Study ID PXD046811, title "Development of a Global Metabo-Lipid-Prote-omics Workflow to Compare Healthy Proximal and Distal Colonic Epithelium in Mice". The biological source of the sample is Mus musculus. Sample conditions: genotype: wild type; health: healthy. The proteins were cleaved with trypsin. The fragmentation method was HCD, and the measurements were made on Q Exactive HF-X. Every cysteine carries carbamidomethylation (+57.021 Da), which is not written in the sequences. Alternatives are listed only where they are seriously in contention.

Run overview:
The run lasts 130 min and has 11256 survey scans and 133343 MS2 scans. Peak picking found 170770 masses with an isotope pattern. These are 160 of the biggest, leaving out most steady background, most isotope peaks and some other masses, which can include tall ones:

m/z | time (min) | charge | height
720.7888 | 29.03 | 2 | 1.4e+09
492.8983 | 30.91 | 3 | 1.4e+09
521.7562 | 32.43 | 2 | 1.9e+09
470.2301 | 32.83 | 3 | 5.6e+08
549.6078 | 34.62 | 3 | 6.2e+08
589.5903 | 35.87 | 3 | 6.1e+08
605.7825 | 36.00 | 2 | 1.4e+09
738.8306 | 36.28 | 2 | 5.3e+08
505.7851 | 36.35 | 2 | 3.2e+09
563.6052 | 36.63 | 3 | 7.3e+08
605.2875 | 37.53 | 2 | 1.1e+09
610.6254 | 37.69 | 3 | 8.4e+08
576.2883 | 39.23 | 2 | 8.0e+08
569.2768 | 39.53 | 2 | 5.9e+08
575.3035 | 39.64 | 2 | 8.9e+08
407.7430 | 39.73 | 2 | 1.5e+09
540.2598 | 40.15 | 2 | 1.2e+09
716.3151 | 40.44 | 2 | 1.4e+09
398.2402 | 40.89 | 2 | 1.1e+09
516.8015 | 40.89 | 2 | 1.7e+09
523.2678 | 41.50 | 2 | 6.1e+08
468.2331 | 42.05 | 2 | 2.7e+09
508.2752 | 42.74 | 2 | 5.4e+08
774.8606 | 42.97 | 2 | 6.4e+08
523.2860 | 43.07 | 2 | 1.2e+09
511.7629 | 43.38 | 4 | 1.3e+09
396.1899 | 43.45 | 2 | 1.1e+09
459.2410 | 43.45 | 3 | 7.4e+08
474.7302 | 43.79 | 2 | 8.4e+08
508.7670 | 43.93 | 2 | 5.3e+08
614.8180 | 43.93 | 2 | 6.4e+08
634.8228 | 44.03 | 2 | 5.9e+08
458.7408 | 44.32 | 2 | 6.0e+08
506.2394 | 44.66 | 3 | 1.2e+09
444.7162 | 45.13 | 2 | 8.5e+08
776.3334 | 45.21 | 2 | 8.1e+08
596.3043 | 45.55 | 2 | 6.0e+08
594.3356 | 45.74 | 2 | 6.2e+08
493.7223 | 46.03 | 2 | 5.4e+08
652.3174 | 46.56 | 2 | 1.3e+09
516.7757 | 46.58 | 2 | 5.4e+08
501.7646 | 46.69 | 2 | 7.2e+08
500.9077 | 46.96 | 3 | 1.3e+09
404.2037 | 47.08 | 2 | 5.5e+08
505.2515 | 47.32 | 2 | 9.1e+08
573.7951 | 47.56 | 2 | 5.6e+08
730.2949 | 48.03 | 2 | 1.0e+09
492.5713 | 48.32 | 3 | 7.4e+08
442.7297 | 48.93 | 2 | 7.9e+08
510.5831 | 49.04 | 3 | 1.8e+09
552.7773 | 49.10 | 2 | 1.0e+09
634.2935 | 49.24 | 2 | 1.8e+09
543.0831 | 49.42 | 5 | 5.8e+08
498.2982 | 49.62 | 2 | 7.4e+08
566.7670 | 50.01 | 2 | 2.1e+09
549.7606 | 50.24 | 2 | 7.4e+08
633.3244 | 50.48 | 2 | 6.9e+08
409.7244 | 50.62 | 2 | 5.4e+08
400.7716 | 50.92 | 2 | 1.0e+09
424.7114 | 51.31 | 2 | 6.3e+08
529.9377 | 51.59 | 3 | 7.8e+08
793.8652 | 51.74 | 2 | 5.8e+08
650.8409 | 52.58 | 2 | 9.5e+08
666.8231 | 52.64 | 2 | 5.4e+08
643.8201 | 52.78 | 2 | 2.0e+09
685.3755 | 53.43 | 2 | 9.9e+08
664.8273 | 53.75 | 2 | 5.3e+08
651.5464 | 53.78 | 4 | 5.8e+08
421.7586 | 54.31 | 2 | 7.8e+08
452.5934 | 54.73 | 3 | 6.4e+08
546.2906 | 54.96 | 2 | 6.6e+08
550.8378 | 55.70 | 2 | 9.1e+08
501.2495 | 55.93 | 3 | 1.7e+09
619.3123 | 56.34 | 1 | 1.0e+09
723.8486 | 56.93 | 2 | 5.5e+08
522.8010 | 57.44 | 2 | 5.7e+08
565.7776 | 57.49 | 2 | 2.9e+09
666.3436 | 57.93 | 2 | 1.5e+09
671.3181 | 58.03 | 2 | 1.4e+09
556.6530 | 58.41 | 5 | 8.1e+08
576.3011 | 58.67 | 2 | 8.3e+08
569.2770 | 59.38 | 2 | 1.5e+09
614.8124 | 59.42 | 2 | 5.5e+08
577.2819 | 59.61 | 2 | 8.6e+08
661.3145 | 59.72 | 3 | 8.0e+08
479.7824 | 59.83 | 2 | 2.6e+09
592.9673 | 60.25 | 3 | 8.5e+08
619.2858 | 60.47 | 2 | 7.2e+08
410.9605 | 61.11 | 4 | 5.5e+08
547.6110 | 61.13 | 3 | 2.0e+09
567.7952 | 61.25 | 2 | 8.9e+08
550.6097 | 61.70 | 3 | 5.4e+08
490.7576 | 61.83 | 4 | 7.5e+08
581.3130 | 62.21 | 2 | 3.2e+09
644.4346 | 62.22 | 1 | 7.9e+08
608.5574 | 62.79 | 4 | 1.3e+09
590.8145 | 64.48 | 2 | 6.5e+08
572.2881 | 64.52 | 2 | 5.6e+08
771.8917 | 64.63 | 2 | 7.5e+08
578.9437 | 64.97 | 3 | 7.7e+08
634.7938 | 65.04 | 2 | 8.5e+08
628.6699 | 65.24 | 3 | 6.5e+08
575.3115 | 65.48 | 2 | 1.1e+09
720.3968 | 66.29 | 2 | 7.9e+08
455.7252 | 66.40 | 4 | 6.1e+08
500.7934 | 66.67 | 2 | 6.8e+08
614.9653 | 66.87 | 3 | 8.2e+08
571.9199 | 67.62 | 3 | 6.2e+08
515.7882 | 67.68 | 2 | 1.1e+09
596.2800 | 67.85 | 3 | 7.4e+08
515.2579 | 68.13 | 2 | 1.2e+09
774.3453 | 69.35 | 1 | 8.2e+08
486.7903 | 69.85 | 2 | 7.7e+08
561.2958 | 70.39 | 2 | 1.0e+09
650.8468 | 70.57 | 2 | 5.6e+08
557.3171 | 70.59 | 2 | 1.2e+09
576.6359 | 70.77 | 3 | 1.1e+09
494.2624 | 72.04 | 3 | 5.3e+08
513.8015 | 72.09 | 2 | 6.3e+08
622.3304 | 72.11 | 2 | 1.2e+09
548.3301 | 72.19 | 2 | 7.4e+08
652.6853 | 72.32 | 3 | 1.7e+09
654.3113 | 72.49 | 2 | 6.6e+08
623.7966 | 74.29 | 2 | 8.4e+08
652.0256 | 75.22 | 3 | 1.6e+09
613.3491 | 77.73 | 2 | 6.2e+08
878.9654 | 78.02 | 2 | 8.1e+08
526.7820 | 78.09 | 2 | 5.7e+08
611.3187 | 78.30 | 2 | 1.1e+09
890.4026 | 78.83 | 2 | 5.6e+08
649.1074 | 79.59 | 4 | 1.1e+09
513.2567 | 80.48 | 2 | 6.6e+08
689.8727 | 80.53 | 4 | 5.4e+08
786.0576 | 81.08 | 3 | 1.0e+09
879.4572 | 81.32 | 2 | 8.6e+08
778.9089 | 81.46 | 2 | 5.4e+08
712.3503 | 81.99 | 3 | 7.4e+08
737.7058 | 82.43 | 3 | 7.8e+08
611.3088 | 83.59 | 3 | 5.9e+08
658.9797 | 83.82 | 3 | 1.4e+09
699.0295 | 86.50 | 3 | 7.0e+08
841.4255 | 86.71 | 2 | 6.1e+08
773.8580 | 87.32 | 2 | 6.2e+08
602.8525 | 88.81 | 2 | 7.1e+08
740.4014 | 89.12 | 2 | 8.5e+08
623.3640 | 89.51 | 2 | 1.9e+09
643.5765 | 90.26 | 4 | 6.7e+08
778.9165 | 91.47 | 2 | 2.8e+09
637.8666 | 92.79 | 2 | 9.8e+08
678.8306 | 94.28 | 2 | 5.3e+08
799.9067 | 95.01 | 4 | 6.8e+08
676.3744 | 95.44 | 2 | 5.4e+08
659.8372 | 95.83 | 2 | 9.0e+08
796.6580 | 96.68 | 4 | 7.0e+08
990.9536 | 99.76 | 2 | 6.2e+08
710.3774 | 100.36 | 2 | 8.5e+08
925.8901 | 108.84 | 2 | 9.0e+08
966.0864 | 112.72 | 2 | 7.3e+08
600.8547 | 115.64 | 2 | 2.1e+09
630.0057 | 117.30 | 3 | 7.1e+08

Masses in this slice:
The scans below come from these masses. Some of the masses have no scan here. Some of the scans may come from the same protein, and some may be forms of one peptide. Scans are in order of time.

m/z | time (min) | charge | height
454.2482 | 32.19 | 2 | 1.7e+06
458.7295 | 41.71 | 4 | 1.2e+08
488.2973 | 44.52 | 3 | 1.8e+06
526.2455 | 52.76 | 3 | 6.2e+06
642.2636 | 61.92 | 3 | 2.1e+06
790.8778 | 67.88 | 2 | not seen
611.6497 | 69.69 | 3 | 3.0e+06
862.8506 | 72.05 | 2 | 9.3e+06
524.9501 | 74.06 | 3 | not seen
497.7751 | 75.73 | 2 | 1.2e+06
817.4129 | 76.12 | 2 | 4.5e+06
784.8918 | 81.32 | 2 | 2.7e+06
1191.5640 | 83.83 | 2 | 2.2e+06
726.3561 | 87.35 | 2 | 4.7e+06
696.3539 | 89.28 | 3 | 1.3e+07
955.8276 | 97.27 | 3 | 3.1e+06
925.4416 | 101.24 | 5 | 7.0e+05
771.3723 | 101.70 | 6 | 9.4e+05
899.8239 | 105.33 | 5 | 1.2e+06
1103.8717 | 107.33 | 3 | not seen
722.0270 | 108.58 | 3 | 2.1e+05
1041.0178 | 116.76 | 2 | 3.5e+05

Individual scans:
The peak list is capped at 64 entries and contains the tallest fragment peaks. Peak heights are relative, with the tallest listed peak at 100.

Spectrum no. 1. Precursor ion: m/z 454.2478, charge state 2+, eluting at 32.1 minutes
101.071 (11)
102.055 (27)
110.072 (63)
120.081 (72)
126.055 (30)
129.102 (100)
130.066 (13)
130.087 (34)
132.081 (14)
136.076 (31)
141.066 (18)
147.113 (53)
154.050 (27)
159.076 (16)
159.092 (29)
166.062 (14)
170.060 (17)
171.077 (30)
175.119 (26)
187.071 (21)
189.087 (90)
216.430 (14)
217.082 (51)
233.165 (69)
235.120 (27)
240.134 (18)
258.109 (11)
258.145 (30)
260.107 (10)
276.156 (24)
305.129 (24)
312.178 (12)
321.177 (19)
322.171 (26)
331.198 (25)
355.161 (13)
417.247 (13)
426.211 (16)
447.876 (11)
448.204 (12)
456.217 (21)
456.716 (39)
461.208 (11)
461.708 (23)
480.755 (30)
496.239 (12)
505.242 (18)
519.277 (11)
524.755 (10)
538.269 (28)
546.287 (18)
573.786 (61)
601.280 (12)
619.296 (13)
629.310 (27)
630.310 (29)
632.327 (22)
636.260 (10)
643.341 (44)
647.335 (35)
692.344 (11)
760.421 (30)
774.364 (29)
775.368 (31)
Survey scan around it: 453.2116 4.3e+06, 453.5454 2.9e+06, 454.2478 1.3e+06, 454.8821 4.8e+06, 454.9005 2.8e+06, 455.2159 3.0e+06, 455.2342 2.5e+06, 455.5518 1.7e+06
Peak annotations: y1-H2O at 129.10 | imm. F at 120.08 | a2 at 233.17 | y1 at 147.11 | y6 at 647.34 | y1-NH3 at 130.09 | y7 at 760.42 | y6-NH3 at 630.31 | y3 at 331.20 | y5 at 519.28 | imm. Q at 101.07
Top hit: FIQSTPSK
ID confidence: 99%
From: Protein FAM3B (Fam3b, Q9D309)

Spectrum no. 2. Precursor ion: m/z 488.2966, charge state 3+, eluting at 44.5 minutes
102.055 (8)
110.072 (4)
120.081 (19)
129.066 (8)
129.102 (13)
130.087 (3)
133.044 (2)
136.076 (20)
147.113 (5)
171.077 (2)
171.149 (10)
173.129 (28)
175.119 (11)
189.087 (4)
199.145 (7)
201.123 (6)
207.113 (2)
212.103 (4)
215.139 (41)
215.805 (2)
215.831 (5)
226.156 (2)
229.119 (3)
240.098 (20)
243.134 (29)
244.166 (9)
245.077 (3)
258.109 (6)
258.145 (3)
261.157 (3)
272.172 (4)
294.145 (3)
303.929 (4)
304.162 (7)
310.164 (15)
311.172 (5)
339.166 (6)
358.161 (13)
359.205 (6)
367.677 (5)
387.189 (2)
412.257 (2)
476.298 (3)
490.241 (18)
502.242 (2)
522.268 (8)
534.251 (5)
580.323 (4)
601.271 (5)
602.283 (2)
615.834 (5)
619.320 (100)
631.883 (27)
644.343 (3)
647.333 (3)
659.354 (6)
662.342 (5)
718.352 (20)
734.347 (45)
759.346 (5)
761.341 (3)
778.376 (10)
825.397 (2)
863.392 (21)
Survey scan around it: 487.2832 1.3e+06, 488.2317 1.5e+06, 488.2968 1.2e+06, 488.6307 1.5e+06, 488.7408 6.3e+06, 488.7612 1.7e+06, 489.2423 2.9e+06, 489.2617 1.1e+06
Peak annotations: a2 at 173.13 | y12(2+) at 631.88 | y1-H2O at 129.10 | y2 at 244.17 | imm. E at 102.06 | b2 at 201.12 | y1 at 147.11 | b3 at 258.15 | y1-NH3 at 130.09 | y2-H2O at 226.16 | y4 at 412.26 | b4 at 387.19
Top hit: SIGERPVLKAPAPK
ID confidence: 90%
From: Protein FAM3B (Fam3b, Q9D309)

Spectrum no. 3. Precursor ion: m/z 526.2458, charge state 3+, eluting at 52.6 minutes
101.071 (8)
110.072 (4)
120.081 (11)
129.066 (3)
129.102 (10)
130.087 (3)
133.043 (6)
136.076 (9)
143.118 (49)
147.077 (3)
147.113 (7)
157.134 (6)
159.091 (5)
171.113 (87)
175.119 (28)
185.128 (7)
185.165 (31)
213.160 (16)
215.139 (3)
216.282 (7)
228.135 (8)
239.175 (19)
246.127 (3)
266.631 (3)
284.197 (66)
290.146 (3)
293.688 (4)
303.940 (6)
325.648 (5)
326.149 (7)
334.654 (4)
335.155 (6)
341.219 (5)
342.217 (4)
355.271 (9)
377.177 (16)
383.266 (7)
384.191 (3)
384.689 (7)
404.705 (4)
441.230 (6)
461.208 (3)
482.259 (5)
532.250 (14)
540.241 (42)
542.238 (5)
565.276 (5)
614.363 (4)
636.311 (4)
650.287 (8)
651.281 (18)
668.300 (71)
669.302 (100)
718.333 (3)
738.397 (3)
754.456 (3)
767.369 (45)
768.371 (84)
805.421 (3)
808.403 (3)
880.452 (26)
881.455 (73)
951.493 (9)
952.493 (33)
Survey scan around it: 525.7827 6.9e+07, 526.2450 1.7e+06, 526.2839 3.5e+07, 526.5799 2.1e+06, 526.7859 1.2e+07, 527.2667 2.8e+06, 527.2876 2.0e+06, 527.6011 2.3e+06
Peak annotations: y5 at 532.25 | y1-H2O at 129.10 | y1 at 147.11 | imm. C(cam) at 133.04 | imm. W at 159.09 | y10(2+) at 565.28 | y5(2+) at 266.63 | a2 at 147.08 | y6 at 718.33 | y1-NH3 at 130.09
Top hit: SSCLGPEKWPGACK
ID confidence: 90%
From: Carbonic anhydrase 4 (Ca4, Q64444)

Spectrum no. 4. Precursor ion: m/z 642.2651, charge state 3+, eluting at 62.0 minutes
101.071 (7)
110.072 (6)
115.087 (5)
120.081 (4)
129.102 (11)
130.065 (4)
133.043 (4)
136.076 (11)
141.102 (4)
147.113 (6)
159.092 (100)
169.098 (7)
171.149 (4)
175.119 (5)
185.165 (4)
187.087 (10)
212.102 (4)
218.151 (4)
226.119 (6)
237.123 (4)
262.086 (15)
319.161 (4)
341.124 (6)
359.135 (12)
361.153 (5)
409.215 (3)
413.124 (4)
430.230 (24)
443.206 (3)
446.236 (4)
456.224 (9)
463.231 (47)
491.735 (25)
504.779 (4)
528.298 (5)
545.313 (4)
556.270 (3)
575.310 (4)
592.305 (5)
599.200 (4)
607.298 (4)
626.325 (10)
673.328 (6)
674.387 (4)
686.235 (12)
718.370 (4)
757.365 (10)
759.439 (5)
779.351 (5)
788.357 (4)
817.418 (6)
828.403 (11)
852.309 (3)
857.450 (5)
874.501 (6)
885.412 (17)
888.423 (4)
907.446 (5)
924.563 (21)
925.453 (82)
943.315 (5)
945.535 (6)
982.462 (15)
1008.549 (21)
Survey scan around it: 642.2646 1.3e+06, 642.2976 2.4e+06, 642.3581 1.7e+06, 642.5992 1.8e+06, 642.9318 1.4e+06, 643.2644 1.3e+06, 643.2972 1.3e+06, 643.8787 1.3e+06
Peak annotations: imm. W at 159.09 | y8(2+) at 491.74 | y7 at 885.41 | y8 at 982.46 | b5 at 686.24 | imm. Y at 136.08 | y5 at 673.33 | imm. H at 110.07 | b7 at 943.32 | y1 at 175.12 | b3 at 413.12 | a1 at 133.04 | b4 at 599.20 | y6 at 788.36 | y3 at 409.22 | y7(2+) at 443.21
Top hit: CDHWSPCPPDTYAYR
ID confidence: 99%
From: Protein FAM3B (Fam3b, Q9D309)
Likely also present: DGWPAMGIHGDK, charge 2, m/z 642.30; its peaks: y1 at 147.11 | y3 at 319.16 | b3 at 359.14 | y6 at 626.33 | y7 at 757.37 | y8 at 828.40 | y9 at 925.45

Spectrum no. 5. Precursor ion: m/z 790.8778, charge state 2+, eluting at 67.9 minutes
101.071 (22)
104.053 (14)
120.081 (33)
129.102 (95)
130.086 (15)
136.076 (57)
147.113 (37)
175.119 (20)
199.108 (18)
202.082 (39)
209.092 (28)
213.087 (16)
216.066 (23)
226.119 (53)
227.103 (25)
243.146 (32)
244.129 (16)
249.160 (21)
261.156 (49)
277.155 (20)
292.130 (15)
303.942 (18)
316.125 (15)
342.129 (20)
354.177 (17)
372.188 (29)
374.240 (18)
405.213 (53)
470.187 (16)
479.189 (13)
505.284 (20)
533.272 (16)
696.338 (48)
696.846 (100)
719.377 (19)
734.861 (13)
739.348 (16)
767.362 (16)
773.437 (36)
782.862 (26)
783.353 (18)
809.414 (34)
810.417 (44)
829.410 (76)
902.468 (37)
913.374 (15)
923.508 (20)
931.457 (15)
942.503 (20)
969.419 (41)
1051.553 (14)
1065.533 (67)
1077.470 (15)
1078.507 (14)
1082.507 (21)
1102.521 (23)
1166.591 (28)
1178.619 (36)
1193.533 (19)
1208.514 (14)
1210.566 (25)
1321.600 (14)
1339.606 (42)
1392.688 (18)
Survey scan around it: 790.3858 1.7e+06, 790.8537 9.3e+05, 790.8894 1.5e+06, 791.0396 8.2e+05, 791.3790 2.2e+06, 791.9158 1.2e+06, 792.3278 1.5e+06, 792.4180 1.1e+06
Peak annotations: y11(2+) at 696.85 | imm. Y at 136.08 | y3 at 405.21 | y5 at 696.34 | y6 at 809.41 | y9 at 1166.59 | imm. Q at 101.07 | y1 at 175.12 | y11 at 1392.69 | y4 at 533.27 | y8 at 1051.55
Top hit: STPEDQ[Deamidated]ILYQTER
ID confidence: 60%
From: Malectin (Mlec, Q6ZQI3), if the peptide is right

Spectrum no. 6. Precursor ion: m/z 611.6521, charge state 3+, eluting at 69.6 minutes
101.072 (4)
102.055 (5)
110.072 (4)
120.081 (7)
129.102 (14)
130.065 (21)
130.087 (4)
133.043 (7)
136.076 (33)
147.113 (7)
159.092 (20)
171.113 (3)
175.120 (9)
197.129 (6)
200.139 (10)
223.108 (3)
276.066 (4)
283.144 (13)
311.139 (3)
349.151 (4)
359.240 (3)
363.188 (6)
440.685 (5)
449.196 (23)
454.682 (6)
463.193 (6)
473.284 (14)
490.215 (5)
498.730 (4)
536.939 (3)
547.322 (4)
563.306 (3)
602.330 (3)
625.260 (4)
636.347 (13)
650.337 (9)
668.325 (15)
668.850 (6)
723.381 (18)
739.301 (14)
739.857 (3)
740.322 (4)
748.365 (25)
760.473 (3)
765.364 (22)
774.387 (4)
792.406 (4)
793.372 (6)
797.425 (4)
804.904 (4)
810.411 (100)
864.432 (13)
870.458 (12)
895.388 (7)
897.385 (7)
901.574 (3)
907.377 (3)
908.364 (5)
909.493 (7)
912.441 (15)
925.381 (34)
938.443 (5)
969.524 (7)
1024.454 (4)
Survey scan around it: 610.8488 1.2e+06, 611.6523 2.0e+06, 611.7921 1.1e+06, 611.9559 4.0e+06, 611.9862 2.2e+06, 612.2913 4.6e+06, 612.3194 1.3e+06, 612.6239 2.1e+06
Peak annotations: y7 at 765.36 | y1-H2O at 129.10 | y8 at 864.43 | b8 at 870.46 | b2 at 200.14 | y6 at 650.34 | b9 at 969.52 | y1 at 147.11 | y3 at 363.19 | imm. E at 102.06 | y1-NH3 at 130.09 | y5 at 563.31
Top hit: AKVALEEEVVDSSISEK
ID confidence: 90%
From: Polymeric immunoglobulin receptor (Pigr, O70570)

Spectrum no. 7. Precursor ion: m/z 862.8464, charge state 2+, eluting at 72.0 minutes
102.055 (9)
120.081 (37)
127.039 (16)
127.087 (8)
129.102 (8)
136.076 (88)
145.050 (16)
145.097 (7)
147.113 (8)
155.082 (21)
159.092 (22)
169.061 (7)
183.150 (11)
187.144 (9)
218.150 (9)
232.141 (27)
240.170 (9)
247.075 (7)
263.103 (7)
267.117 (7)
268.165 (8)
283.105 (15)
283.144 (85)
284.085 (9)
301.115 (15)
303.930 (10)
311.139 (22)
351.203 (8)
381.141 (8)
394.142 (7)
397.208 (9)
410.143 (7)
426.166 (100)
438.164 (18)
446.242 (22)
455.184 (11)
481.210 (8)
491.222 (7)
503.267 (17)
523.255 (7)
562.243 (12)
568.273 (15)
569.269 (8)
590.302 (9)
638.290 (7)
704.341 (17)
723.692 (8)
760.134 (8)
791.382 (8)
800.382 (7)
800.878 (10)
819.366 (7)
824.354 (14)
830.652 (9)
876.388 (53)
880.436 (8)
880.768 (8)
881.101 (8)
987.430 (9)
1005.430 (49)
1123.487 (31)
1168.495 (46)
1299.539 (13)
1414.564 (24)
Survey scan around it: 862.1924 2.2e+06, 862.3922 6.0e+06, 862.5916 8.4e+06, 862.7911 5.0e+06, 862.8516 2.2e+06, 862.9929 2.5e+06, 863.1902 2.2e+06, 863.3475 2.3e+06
Peak annotations: b3 at 426.17 | imm. Y at 136.08 | a2 at 283.14 | y9 at 876.39 | y10 at 1005.43 | y11 at 1168.50 | imm. F at 120.08 | y13 at 1414.56 | b2 at 311.14 | y4 at 446.24 | GP internal at 155.08 | y7 at 704.34 | y5 at 503.27 | y12 at 1299.54 | imm. E at 102.06 | y6 at 590.30 | y2 at 218.15 | y10-H2O at 987.43 | y1-H2O at 129.10 | GP-CO internal at 127.09 | y1 at 147.11 | y8 at 819.37 | FD internal at 263.10 | DM internal at 247.08 | FDM internal at 394.14
Top hit: YFDMYEGDNSGPMAK
ID confidence: 90%
From: Protein FAM3B (Fam3b, Q9D309)

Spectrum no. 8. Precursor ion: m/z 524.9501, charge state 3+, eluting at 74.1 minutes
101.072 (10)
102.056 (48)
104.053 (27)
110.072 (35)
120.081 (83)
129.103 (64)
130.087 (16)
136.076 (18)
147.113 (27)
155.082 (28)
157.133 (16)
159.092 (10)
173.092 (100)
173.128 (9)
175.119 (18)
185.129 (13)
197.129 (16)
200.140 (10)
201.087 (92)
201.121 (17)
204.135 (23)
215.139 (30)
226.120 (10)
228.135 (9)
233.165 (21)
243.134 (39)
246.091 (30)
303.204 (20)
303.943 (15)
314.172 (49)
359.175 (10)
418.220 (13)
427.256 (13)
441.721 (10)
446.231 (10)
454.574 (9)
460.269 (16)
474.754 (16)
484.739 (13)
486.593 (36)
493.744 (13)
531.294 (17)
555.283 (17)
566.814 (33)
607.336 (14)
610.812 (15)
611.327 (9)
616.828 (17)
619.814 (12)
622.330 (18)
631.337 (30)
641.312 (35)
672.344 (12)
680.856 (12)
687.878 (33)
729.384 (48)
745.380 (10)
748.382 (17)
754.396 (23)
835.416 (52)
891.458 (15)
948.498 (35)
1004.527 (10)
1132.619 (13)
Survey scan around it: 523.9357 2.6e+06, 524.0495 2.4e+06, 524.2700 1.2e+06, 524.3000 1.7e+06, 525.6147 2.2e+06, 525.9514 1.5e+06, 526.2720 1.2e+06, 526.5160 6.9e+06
Peak annotations: imm. E at 102.06 | imm. H at 110.07 | b2 at 215.14 | b11(2+) at 631.34 | y1 at 175.12 | b11-H2O(2+) at 622.33 | b2-H2O at 197.13 | y6(2+) at 418.22
Top hit: TLPNKPSERTHHR
ID confidence: 90%
From: SPATA31 subfamily H member 1 (Spata31h1, A0A1W2P6U8)

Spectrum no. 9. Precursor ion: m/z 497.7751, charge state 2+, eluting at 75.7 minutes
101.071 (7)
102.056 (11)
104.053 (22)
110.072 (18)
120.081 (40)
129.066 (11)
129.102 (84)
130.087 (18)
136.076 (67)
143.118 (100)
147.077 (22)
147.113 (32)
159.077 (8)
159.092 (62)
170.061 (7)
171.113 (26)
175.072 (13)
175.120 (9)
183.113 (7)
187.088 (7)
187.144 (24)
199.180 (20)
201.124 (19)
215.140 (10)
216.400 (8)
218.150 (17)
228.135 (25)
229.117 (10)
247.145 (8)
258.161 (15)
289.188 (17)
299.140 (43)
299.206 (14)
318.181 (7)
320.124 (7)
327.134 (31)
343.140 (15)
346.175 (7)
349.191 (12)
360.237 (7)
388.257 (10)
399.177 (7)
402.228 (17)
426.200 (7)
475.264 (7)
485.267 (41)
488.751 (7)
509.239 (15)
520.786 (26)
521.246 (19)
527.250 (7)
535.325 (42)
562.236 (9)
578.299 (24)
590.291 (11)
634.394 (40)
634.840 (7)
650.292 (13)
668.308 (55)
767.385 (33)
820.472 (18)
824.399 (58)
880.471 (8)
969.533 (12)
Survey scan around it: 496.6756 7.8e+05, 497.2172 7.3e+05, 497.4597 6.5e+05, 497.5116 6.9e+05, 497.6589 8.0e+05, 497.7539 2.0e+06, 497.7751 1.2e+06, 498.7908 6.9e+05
Peak annotations: y1-H2O at 129.10 | imm. W at 159.09 | y5 at 535.33 | imm. F at 120.08 | y6 at 634.39 | y1 at 147.11 | a2 at 147.08 | y2-NH3 at 201.12 | y1-NH3 at 130.09 | y7 at 820.47 | y2 at 218.15 | y7-NH3(2+) at 402.23 | y3 at 289.19 | b3-H2O at 343.14 | b2 at 175.07 | y4 at 388.26 | FVA internal at 318.18
Top hit: SSWVFVAAK
ID confidence: 90%
From: Protein FAM3B (Fam3b, Q9D309)
Likely also present: GIGVFGDMAK, charge 2, m/z 497.75; its peaks: b2 at 171.11 | b3 at 228.14 | y3 at 349.19 | y6 at 668.31 | y8 at 824.40

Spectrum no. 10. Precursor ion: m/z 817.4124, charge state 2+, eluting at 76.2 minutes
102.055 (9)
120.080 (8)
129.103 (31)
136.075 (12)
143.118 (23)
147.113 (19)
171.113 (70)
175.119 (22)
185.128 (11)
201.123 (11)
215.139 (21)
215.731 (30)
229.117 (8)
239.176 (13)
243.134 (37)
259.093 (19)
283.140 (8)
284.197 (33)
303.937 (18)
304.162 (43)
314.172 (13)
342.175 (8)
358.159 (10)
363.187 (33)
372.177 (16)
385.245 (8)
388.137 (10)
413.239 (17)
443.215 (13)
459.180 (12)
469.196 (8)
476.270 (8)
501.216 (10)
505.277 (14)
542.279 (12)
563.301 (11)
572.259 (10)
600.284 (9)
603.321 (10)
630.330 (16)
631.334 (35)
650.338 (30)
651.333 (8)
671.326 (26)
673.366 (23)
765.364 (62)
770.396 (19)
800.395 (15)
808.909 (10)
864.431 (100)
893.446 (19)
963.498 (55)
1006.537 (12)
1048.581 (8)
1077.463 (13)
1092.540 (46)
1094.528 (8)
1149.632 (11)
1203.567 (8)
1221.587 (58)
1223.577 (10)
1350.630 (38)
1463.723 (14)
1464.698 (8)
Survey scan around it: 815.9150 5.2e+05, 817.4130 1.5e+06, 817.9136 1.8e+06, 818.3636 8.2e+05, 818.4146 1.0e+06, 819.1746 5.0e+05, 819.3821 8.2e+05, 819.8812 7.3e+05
Relative to scan 6, the neutral mass is about 199.12 Da lighter. The peaks in common include that scan's y1, y3, y5, y6, y7 and y8. Moved by the same mass: that scan's b8 to 671.33 (b6 here), b9 to 770.40 (b7 here).
Peak annotations: y8 at 864.43 | b2 at 171.11 | y7 at 765.36 | y11 at 1221.59 | y9 at 963.50 | y10 at 1092.54 | y12 at 1350.63 | LE internal at 243.13 | b3 at 284.20 | y3 at 363.19 | y1-H2O at 129.10 | y6 at 650.34 | b6 at 671.33 | a2 at 143.12 | LE-CO internal at 215.14 | EE internal at 259.09 | y1 at 147.11 | b7 at 770.40 | b4 at 413.24 | LEE internal at 372.18 | y13 at 1463.72 | ALE internal at 314.17 | ALEE internal at 443.22 | b5 at 542.28 | y5 at 563.30 | SI internal at 201.12 | AL internal at 185.13 | LEEE internal at 501.22 | EEE internal at 388.14 | EEV internal at 358.16 | imm. E at 102.06 | EV internal at 229.12 | y11-H2O at 1203.57 | y4 at 476.27 | a4 at 385.25
Top hit: VALEEEVVDSSISEK
ID confidence: 99%
From: Polymeric immunoglobulin receptor (Pigr, O70570)

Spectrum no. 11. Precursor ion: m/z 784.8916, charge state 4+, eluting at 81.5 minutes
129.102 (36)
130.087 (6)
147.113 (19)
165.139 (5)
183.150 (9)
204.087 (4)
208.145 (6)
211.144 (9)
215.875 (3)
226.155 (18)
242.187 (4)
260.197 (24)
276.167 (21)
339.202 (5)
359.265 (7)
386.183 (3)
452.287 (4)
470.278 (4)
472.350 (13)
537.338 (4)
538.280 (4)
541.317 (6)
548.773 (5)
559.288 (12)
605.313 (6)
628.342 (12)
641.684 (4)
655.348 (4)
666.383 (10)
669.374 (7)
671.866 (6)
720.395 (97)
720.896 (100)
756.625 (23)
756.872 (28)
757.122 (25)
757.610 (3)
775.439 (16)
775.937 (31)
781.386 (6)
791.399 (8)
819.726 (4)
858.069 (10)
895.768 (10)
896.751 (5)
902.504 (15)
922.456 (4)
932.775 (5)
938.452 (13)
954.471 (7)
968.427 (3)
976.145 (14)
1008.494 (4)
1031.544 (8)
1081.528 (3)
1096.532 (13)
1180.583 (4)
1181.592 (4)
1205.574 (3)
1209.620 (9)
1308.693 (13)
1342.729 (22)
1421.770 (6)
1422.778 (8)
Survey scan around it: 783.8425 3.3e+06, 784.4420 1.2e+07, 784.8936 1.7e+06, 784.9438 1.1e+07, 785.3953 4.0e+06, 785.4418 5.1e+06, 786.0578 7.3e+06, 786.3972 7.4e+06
Peak annotations: b2 at 226.16 | y9 at 1096.53 | y10 at 1209.62 | y10(2+) at 605.31 | b2-H2O at 208.15 | y6 at 781.39 | y9(2+) at 548.77
Top hit: KPKEFTMNNYFSVGPDALMALNFHAHR picked at isotope +1
ID confidence: 55%
From: Diacylglycerol kinase epsilon (Dgke, Q9R1C6), if the peptide is right

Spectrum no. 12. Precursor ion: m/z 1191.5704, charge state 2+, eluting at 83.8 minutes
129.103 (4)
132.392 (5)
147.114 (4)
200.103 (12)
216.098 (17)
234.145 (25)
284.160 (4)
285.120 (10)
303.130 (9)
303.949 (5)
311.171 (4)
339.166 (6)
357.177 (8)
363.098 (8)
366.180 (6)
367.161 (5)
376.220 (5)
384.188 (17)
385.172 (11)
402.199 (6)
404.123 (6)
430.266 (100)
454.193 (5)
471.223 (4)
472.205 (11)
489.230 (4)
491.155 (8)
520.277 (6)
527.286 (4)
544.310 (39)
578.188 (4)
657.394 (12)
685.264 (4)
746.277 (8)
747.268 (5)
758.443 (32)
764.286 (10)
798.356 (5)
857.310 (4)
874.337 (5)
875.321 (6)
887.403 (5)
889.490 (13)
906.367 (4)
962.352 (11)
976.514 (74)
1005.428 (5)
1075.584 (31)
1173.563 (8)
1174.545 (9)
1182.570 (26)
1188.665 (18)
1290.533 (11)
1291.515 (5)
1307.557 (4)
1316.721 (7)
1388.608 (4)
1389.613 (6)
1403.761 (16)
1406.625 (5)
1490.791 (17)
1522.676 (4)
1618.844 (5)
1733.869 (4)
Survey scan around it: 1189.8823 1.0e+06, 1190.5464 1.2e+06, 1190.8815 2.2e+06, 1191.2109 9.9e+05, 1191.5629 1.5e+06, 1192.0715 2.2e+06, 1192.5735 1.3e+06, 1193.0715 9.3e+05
Peak annotations: y4 at 430.27 | y9 at 976.51 | y5 at 544.31 | y7 at 758.44 | y10 at 1075.58 | precursor-H2O(2+) at 1182.57 | y2 at 234.15 | y11 at 1188.67 | y14 at 1490.79 | b2 at 216.10 | b4-H2O at 384.19 | y13 at 1403.76 | y8 at 889.49 | y6 at 657.39 | b9-NH3 at 962.35 | b4-NH3 at 385.17 | b5-NH3 at 472.21 | b12-NH3 at 1290.53 | b3-H2O at 285.12 | b7 at 764.29 | b3 at 303.13 | SCDQ internal at 491.16 | b7-H2O at 746.28 | SCD internal at 363.10 | y12 at 1316.72 | b4 at 402.20 | b13-H2O 13C at 1389.61 | CDQ internal at 404.12 | b8-NH3 at 875.32 | y15 at 1618.84 | b8-H2O at 874.34 | b13 at 1406.63 | b7-NH3 at 747.27 | b5-H2O at 471.22 | b12 at 1307.56 | y1-H2O at 129.10 | y5-NH3 at 527.29 | y16 at 1733.87 | PVS internal at 284.16 | y1 at 147.11 | b13-H2O at 1388.61 | b5 at 489.23 | NPV internal at 311.17
Top hit: QSSVSCDQSSQLVSMTLNPVSK
ID confidence: 99%
From: Polymeric immunoglobulin receptor (Pigr, O70570)

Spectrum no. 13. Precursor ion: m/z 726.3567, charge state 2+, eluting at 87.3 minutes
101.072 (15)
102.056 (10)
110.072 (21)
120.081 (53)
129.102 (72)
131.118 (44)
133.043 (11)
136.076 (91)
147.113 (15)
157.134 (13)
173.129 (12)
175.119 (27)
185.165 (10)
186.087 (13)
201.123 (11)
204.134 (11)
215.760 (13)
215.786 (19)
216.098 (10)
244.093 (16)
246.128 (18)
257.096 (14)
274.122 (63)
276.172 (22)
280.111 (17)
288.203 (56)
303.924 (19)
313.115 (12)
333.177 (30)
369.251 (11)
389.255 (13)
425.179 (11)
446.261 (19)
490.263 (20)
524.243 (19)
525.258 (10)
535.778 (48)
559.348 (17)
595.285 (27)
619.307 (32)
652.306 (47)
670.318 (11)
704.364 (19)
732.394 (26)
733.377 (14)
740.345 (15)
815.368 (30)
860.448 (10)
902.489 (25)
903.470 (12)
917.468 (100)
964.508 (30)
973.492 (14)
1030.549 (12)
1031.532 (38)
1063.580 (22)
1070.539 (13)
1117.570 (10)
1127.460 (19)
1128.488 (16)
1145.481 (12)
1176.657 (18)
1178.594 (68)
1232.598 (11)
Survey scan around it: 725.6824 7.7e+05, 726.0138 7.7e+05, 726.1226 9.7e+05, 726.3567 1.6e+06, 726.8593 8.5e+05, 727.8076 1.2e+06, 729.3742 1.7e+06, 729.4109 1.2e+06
Peak annotations: y1-H2O at 129.10 | y10 at 1178.59 | b2 at 274.12 | imm. F at 120.08 | y9 at 1031.53 | y3 at 333.18 | y8 at 902.49 | y4 at 446.26 | a2 at 246.13 | y5 at 559.35 | y1 at 147.11 | imm. C(cam) at 133.04 | imm. E at 102.06
Top hit: ICFEDEVLIGEK
ID confidence: 99%
From: Protein FAM3B (Fam3b, Q9D309)

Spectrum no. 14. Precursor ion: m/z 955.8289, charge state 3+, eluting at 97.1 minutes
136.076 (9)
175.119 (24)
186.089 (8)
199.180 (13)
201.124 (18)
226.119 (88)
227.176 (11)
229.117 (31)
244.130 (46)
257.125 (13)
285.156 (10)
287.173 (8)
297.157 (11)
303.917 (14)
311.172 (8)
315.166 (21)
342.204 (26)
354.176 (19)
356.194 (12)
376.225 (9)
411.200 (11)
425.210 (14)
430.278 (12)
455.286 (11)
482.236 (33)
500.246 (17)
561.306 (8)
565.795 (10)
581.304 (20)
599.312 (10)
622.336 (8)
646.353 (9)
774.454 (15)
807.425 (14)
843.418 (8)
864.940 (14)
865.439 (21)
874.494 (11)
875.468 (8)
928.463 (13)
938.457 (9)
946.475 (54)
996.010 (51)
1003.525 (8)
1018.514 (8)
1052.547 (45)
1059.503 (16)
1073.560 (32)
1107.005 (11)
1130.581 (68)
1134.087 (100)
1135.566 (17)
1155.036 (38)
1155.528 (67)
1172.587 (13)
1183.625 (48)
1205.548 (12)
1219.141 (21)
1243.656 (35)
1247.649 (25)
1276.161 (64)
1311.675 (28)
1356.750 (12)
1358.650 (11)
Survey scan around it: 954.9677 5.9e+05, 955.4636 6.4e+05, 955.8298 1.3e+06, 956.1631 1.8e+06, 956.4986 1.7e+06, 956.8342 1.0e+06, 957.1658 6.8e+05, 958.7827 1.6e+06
Peak annotations: y20(2+) at 1134.09 | b3-H2O at 226.12 | y11 at 1130.58 | y24(2+) at 1276.16 | y17(2+) at 946.48 | y18(2+) at 996.01 | y21(2+) at 1183.63 | b3 at 244.13 | y19(2+) at 1052.55 | y12 at 1243.66 | b7-H2O at 482.24 | y10 at 1073.56 | y25(2+) at 1311.68 | y23(2+) at 1247.65 | y1 at 175.12 | y16(2+) 13C at 865.44 | y22(2+) at 1219.14 | b4 at 315.17 | b8-H2O at 581.30 | b5-H2O at 354.18 | b7 at 500.25 | y7 at 774.45 | y16(2+) at 864.94 | y15(2+) at 807.43 | AGGA internal at 257.13 | y4 at 430.28 | y13 at 1356.75 | b6-H2O at 411.20 | b4-H2O at 297.16 | y11(2+) at 565.80 | VAGG internal at 285.16 | b8 at 599.31 | VYL internal at 376.23 | imm. Y at 136.08 | y6 at 646.35 | y12(2+) at 622.34 | b10 at 875.47 | a4 at 287.17 | AGG internal at 186.09
Top hit: GSVAGGAVYLVYDQELLGPSDKSEAALR
ID confidence: 99%
From: MICOS complex subunit MIC13 (Micos13, Q8R404)
Likely also present: IIEVVDAIMTTAQSHQR, charge 2, m/z 956.50; its peaks: b2 at 227.18 | b4 at 455.29 | y8 at 928.46 | y9 at 1059.50 | y10 at 1172.59 | y12 at 1358.65

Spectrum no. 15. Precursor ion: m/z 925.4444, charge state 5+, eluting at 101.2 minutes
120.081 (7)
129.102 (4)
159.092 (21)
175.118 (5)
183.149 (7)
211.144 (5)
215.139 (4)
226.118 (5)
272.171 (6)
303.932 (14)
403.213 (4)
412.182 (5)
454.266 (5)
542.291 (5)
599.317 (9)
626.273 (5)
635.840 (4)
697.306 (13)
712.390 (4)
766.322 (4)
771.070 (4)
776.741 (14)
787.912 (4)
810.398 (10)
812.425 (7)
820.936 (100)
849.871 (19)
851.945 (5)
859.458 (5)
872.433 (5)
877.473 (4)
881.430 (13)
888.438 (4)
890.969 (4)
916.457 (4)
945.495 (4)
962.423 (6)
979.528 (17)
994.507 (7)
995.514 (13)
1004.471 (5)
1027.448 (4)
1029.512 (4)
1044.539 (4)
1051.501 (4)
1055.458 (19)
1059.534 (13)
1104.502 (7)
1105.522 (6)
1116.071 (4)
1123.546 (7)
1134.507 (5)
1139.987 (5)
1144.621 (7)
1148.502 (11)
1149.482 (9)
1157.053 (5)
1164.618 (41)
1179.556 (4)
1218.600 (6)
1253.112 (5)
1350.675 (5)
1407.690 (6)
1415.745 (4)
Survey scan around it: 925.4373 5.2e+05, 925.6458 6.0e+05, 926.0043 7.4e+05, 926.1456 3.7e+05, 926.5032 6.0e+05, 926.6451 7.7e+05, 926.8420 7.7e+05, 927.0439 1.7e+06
Peak annotations: y19(2+) at 1164.62 | imm. W at 159.09 | b20(2+) at 1055.46 | b16(2+) at 849.87 | y19(3+) at 776.74 | y16(2+) at 995.51 | y17(2+) at 1059.53 | b21(2+) at 1148.50 | imm. F at 120.08 | b18(2+) at 962.42 | y9-H2O(2+) at 542.29 | y14(2+) at 851.95 | y1 at 175.12 | PQEG internal at 412.18 | b21-NH3(2+) at 1139.99 | y22(2+) at 1350.68 | y13(2+) at 787.91 | y18(2+) at 1116.07
Top hit: KEDAGHYQCGAHSSGLPQEGWPIQTWQLFVNEESTIPNRR
ID confidence: 90%
From: Polymeric immunoglobulin receptor (Pigr, O70570)

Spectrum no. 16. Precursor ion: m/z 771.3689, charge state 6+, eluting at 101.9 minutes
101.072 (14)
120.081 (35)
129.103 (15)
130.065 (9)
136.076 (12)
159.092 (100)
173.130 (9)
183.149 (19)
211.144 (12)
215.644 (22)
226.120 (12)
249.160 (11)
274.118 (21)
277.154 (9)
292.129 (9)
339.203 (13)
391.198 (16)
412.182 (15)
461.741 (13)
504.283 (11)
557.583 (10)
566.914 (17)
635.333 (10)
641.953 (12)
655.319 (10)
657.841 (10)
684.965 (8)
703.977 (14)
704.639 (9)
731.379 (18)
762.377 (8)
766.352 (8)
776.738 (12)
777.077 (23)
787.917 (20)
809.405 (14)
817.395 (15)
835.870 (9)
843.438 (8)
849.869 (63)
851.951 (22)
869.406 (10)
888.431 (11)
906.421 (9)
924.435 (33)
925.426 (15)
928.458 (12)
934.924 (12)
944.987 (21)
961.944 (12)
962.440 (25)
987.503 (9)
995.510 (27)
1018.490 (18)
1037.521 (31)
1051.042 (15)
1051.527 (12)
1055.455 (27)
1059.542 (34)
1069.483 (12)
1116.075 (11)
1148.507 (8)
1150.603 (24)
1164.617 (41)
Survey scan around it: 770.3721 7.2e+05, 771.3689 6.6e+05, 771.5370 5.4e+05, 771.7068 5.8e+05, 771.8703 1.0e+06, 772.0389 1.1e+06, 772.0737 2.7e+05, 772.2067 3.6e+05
The same neutral mass as scan 15, in a different charge state. The peaks in common include scan 15's b21(2+), y13(2+), y14(2+), y16(2+), y17(2+), y18(2+), y19(2+) and y19(3+).
Peak annotations: imm. W at 159.09 | b16(2+) at 849.87 | y19(2+) at 1164.62 | imm. F at 120.08 | y17(2+) at 1059.54 | b20(2+) at 1055.46 | y16(2+) at 995.51 | y19(3+) 13C at 777.08 | y14(2+) at 851.95 | y15(2+) at 944.99 | y13(2+) at 787.92 | LP-CO internal at 183.15 | y12(2+) at 731.38 | b16(3+) at 566.91 | PQEG internal at 412.18 | imm. Q at 101.07 | b20(3+) at 703.98 | LPQ internal at 339.20 | y19(3+) at 776.74 | imm. Y at 136.08 | PQ internal at 226.12 | b18(3+) at 641.95 | LP internal at 211.14 | y18(2+) at 1116.08 | y11(2+) at 657.84 | YQ internal at 292.13 | b21(2+) at 1148.51 | y14-NH3(2+) at 843.44 | b19(3+) at 684.97
Top hit: KEDAGHYQCGAHSSGLPQEGWPIQTWQLFVNEESTIPNRR
ID confidence: 90%
From: Polymeric immunoglobulin receptor (Pigr, O70570)

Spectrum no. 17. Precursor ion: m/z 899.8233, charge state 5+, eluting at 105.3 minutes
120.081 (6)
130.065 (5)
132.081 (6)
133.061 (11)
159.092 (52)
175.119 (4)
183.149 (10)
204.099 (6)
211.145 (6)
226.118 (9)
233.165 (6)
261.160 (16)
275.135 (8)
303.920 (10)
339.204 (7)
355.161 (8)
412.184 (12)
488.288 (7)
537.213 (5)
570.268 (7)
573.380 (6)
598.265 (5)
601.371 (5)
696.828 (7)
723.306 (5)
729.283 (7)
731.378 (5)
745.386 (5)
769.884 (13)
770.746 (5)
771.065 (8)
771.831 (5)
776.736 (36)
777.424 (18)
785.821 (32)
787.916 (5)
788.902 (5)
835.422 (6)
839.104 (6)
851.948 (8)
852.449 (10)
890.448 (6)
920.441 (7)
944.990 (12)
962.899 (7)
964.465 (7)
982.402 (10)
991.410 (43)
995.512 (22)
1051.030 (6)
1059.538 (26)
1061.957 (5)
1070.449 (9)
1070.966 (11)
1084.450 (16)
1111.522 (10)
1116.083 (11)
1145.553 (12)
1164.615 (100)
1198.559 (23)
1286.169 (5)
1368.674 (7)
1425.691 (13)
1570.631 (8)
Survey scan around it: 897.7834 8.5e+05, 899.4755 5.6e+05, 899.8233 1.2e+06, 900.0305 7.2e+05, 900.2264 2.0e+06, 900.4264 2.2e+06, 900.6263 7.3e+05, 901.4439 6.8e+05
Compared with scan 16, the neutral mass is about 128.09 Da lighter. Shared peaks include scan 16's y13(2+), y14(2+), y15(2+), y16(2+), y17(2+), y18(2+), y19(2+) and y19(3+). Moved by the same mass, divided by the ion's charge: that scan's b16(2+) to 785.82 (b15(2+) here), b20(2+) to 991.41 (b19(2+) here), b21(2+) to 1084.45 (b20(2+) here).
Peak annotations: y19(2+) at 1164.62 | imm. W at 159.09 | b19(2+) at 991.41 | y19(3+) at 776.74 | b15(2+) at 785.82 | y17(2+) at 1059.54 | y16(2+) at 995.51 | b20(2+) at 1084.45 | y15(2+) at 944.99 | PQEG internal at 412.18 | y18(2+) at 1116.08 | LP-CO internal at 183.15 | b19-H2O(2+) at 982.40 | y14(2+) 13C at 852.45 | PQ internal at 226.12 | b15 at 1570.63 | PQE internal at 355.16 | y14(2+) at 851.95 | b18(2+) at 962.90 | LPQ internal at 339.20 | b14(2+) at 729.28 | y17-NH3(2+) at 1051.03 | LP internal at 211.15 | imm. F at 120.08 | y12(2+) at 731.38 | y13(2+) at 787.92 | y21(2+) at 1286.17 | b20(3+) at 723.31 | PQEGW internal at 598.27 | y1 at 175.12
Top hit: EDAGHYQCGAHSSGLPQEGWPIQTWQLFVNEESTIPNRR
ID confidence: 90%
From: Polymeric immunoglobulin receptor (Pigr, O70570)
Likely also present: LFIGGLSFETTEESLR, charge 2, m/z 899.96; its peaks: b2 at 261.16 | b5 at 488.29 | b6 at 601.37 | y7 at 835.42 | y8 at 964.47 | y9 at 1111.52 | y10 at 1198.56 | y12 at 1368.67 | y13 at 1425.69

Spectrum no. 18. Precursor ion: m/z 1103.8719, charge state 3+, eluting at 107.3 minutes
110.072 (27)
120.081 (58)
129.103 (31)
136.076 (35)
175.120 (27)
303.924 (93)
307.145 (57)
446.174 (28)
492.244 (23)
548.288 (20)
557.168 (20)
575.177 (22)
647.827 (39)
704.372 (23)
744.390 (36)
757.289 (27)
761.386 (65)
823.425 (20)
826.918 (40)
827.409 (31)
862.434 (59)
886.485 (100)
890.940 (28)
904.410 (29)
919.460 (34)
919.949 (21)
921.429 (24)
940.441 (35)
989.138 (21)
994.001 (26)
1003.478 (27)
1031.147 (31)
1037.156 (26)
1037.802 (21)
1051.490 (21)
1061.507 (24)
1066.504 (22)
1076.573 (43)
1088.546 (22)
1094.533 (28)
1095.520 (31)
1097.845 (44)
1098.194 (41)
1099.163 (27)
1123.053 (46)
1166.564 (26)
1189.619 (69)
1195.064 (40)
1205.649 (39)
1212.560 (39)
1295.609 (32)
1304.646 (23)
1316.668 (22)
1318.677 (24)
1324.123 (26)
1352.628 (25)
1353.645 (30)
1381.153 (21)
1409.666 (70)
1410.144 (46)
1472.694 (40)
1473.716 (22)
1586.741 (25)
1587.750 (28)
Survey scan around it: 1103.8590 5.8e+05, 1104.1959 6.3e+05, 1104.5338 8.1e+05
Peak annotations: y7 at 886.49 | b13(2+) at 761.39 | b15(2+) at 862.43 | y2 at 307.15 | precursor-H2O(3+) at 1097.85 | precursor-NH3(3+) at 1098.19 | b14(2+) at 826.92 | y13 at 1472.69 | b11(2+) at 647.83 | b23(2+) at 1212.56 | b17(2+) at 919.46 | y1-H2O at 129.10 | y15 13C at 1587.75 | b16(2+) at 890.94 | b4 at 446.17 | imm. H at 110.07 | b19(2+) at 1003.48 | y15 at 1586.74 | b12(2+) at 704.37 | y8-H2O(2+) at 492.24 | y9 at 1088.55 | y4 at 548.29
Top hit: MAQDLKDIIEHLNMAGGPADTSDPLQQICK
ID confidence: 90%
From: Nuclear pore glycoprotein p62 (Nup62, Q63850)

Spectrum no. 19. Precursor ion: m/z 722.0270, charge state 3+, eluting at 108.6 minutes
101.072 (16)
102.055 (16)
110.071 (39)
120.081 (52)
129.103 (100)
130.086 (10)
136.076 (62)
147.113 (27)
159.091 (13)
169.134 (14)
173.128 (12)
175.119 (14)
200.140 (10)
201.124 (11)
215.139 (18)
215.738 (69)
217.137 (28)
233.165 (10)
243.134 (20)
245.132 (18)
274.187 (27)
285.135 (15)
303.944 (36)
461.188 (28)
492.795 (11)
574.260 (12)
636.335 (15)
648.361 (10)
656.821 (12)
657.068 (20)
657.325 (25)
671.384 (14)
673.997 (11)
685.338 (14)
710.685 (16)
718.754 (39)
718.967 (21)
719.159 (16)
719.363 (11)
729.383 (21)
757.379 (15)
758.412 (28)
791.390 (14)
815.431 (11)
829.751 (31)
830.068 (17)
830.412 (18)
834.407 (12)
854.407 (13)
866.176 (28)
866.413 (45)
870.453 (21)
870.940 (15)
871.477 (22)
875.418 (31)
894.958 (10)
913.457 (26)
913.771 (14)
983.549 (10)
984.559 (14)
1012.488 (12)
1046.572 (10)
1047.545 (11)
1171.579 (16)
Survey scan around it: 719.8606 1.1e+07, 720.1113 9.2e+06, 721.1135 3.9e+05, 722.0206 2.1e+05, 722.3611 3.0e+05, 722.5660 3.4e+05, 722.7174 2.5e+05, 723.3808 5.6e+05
Peak annotations: none
Top hit: no reliable match

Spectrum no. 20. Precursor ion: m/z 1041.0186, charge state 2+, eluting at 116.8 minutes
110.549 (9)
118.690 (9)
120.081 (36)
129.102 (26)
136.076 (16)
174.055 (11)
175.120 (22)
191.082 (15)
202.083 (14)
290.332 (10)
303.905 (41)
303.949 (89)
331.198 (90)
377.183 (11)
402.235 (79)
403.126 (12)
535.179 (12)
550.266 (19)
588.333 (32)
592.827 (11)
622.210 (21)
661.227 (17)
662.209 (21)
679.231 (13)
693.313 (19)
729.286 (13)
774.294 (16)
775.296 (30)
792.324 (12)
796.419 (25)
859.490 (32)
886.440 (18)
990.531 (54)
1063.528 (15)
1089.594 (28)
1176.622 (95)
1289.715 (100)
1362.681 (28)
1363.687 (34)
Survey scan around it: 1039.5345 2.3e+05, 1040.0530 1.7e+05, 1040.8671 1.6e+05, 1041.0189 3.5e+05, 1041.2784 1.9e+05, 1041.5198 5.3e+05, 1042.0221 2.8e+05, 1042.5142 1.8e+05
Peak annotations: y13 at 1289.72 | y12 at 1176.62 | y3 at 331.20 | y4 at 402.24 | y10 at 990.53 | y9 at 859.49 | y6 at 588.33 | b7-NH3 at 775.30 | y11 at 1089.59 | y1-H2O at 129.10 | b6-NH3 at 662.21 | b5 at 622.21 | b6-H2O at 661.23 | NS internal at 202.08 | b6 at 679.23 | b4 at 535.18 | b3-H2O at 403.13
Top hit: DSW[Dioxidation]NSGIISVMSALSVAPSK
ID confidence: 85%
From: MICOS complex subunit MIC13 (Micos13, Q8R404)

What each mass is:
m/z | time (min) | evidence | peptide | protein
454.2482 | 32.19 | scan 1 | FIQSTPSK | Fam3b
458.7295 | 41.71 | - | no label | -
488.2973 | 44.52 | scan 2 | SIGERPVLKAPAPK | Fam3b
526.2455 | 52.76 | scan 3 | SSCLGPEKWPGACK | Ca4
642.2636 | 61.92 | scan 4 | CDHWSPCPPDTYAYR | Fam3b
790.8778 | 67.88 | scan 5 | STPEDQ[Deamidated]ILYQTER (uncertain) | Mlec, if the peptide is right
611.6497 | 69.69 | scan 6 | AKVALEEEVVDSSISEK | Pigr
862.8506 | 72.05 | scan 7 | YFDMYEGDNSGPMAK | Fam3b
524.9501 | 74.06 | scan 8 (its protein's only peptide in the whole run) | TLPNKPSERTHHR | Spata31h1 (rests on one peptide)
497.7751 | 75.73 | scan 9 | SSWVFVAAK | Fam3b
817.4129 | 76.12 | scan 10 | VALEEEVVDSSISEK | Pigr
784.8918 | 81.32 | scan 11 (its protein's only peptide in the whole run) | KPKEFTMNNYFSVGPDALMALNFHAHR picked at isotope +1 (uncertain) | Dgke, if the peptide is right (rests on one peptide)
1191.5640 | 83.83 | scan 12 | QSSVSCDQSSQLVSMTLNPVSK | Pigr
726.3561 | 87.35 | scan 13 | ICFEDEVLIGEK | Fam3b
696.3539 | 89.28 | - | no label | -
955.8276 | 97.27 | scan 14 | GSVAGGAVYLVYDQELLGPSDKSEAALR | Micos13
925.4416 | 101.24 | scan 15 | KEDAGHYQCGAHSSGLPQEGWPIQTWQLFVNEESTIPNRR | Pigr
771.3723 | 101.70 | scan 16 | KEDAGHYQCGAHSSGLPQEGWPIQTWQLFVNEESTIPNRR | Pigr
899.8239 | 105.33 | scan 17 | EDAGHYQCGAHSSGLPQEGWPIQTWQLFVNEESTIPNRR | Pigr
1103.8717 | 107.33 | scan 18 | MAQDLKDIIEHLNMAGGPADTSDPLQQICK | Nup62
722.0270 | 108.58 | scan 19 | no label | -
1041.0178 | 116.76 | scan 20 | DSW[Dioxidation]NSGIISVMSALSVAPSK | Micos13

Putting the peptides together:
- Scans 1, 2, 4, 7, 9 and 13: 6 peptides of Protein FAM3B (Fam3b, Q9D309). These scans cover residues 46-59, 63-77, 90-101, 126-148 and 186-194 of its 235 residues.
- Scans 6, 10, 12, 15, 16 and 17: 5 peptides of Polymeric immunoglobulin receptor (Pigr, O70570). These scans cover residues 316-355, 517-538 and 583-599 of its 771 residues.
- Scans 14 and 20: 2 peptides of MICOS complex subunit MIC13 (Micos13, Q8R404). These scans cover residues 15-42 and 83-102 of its 119 residues.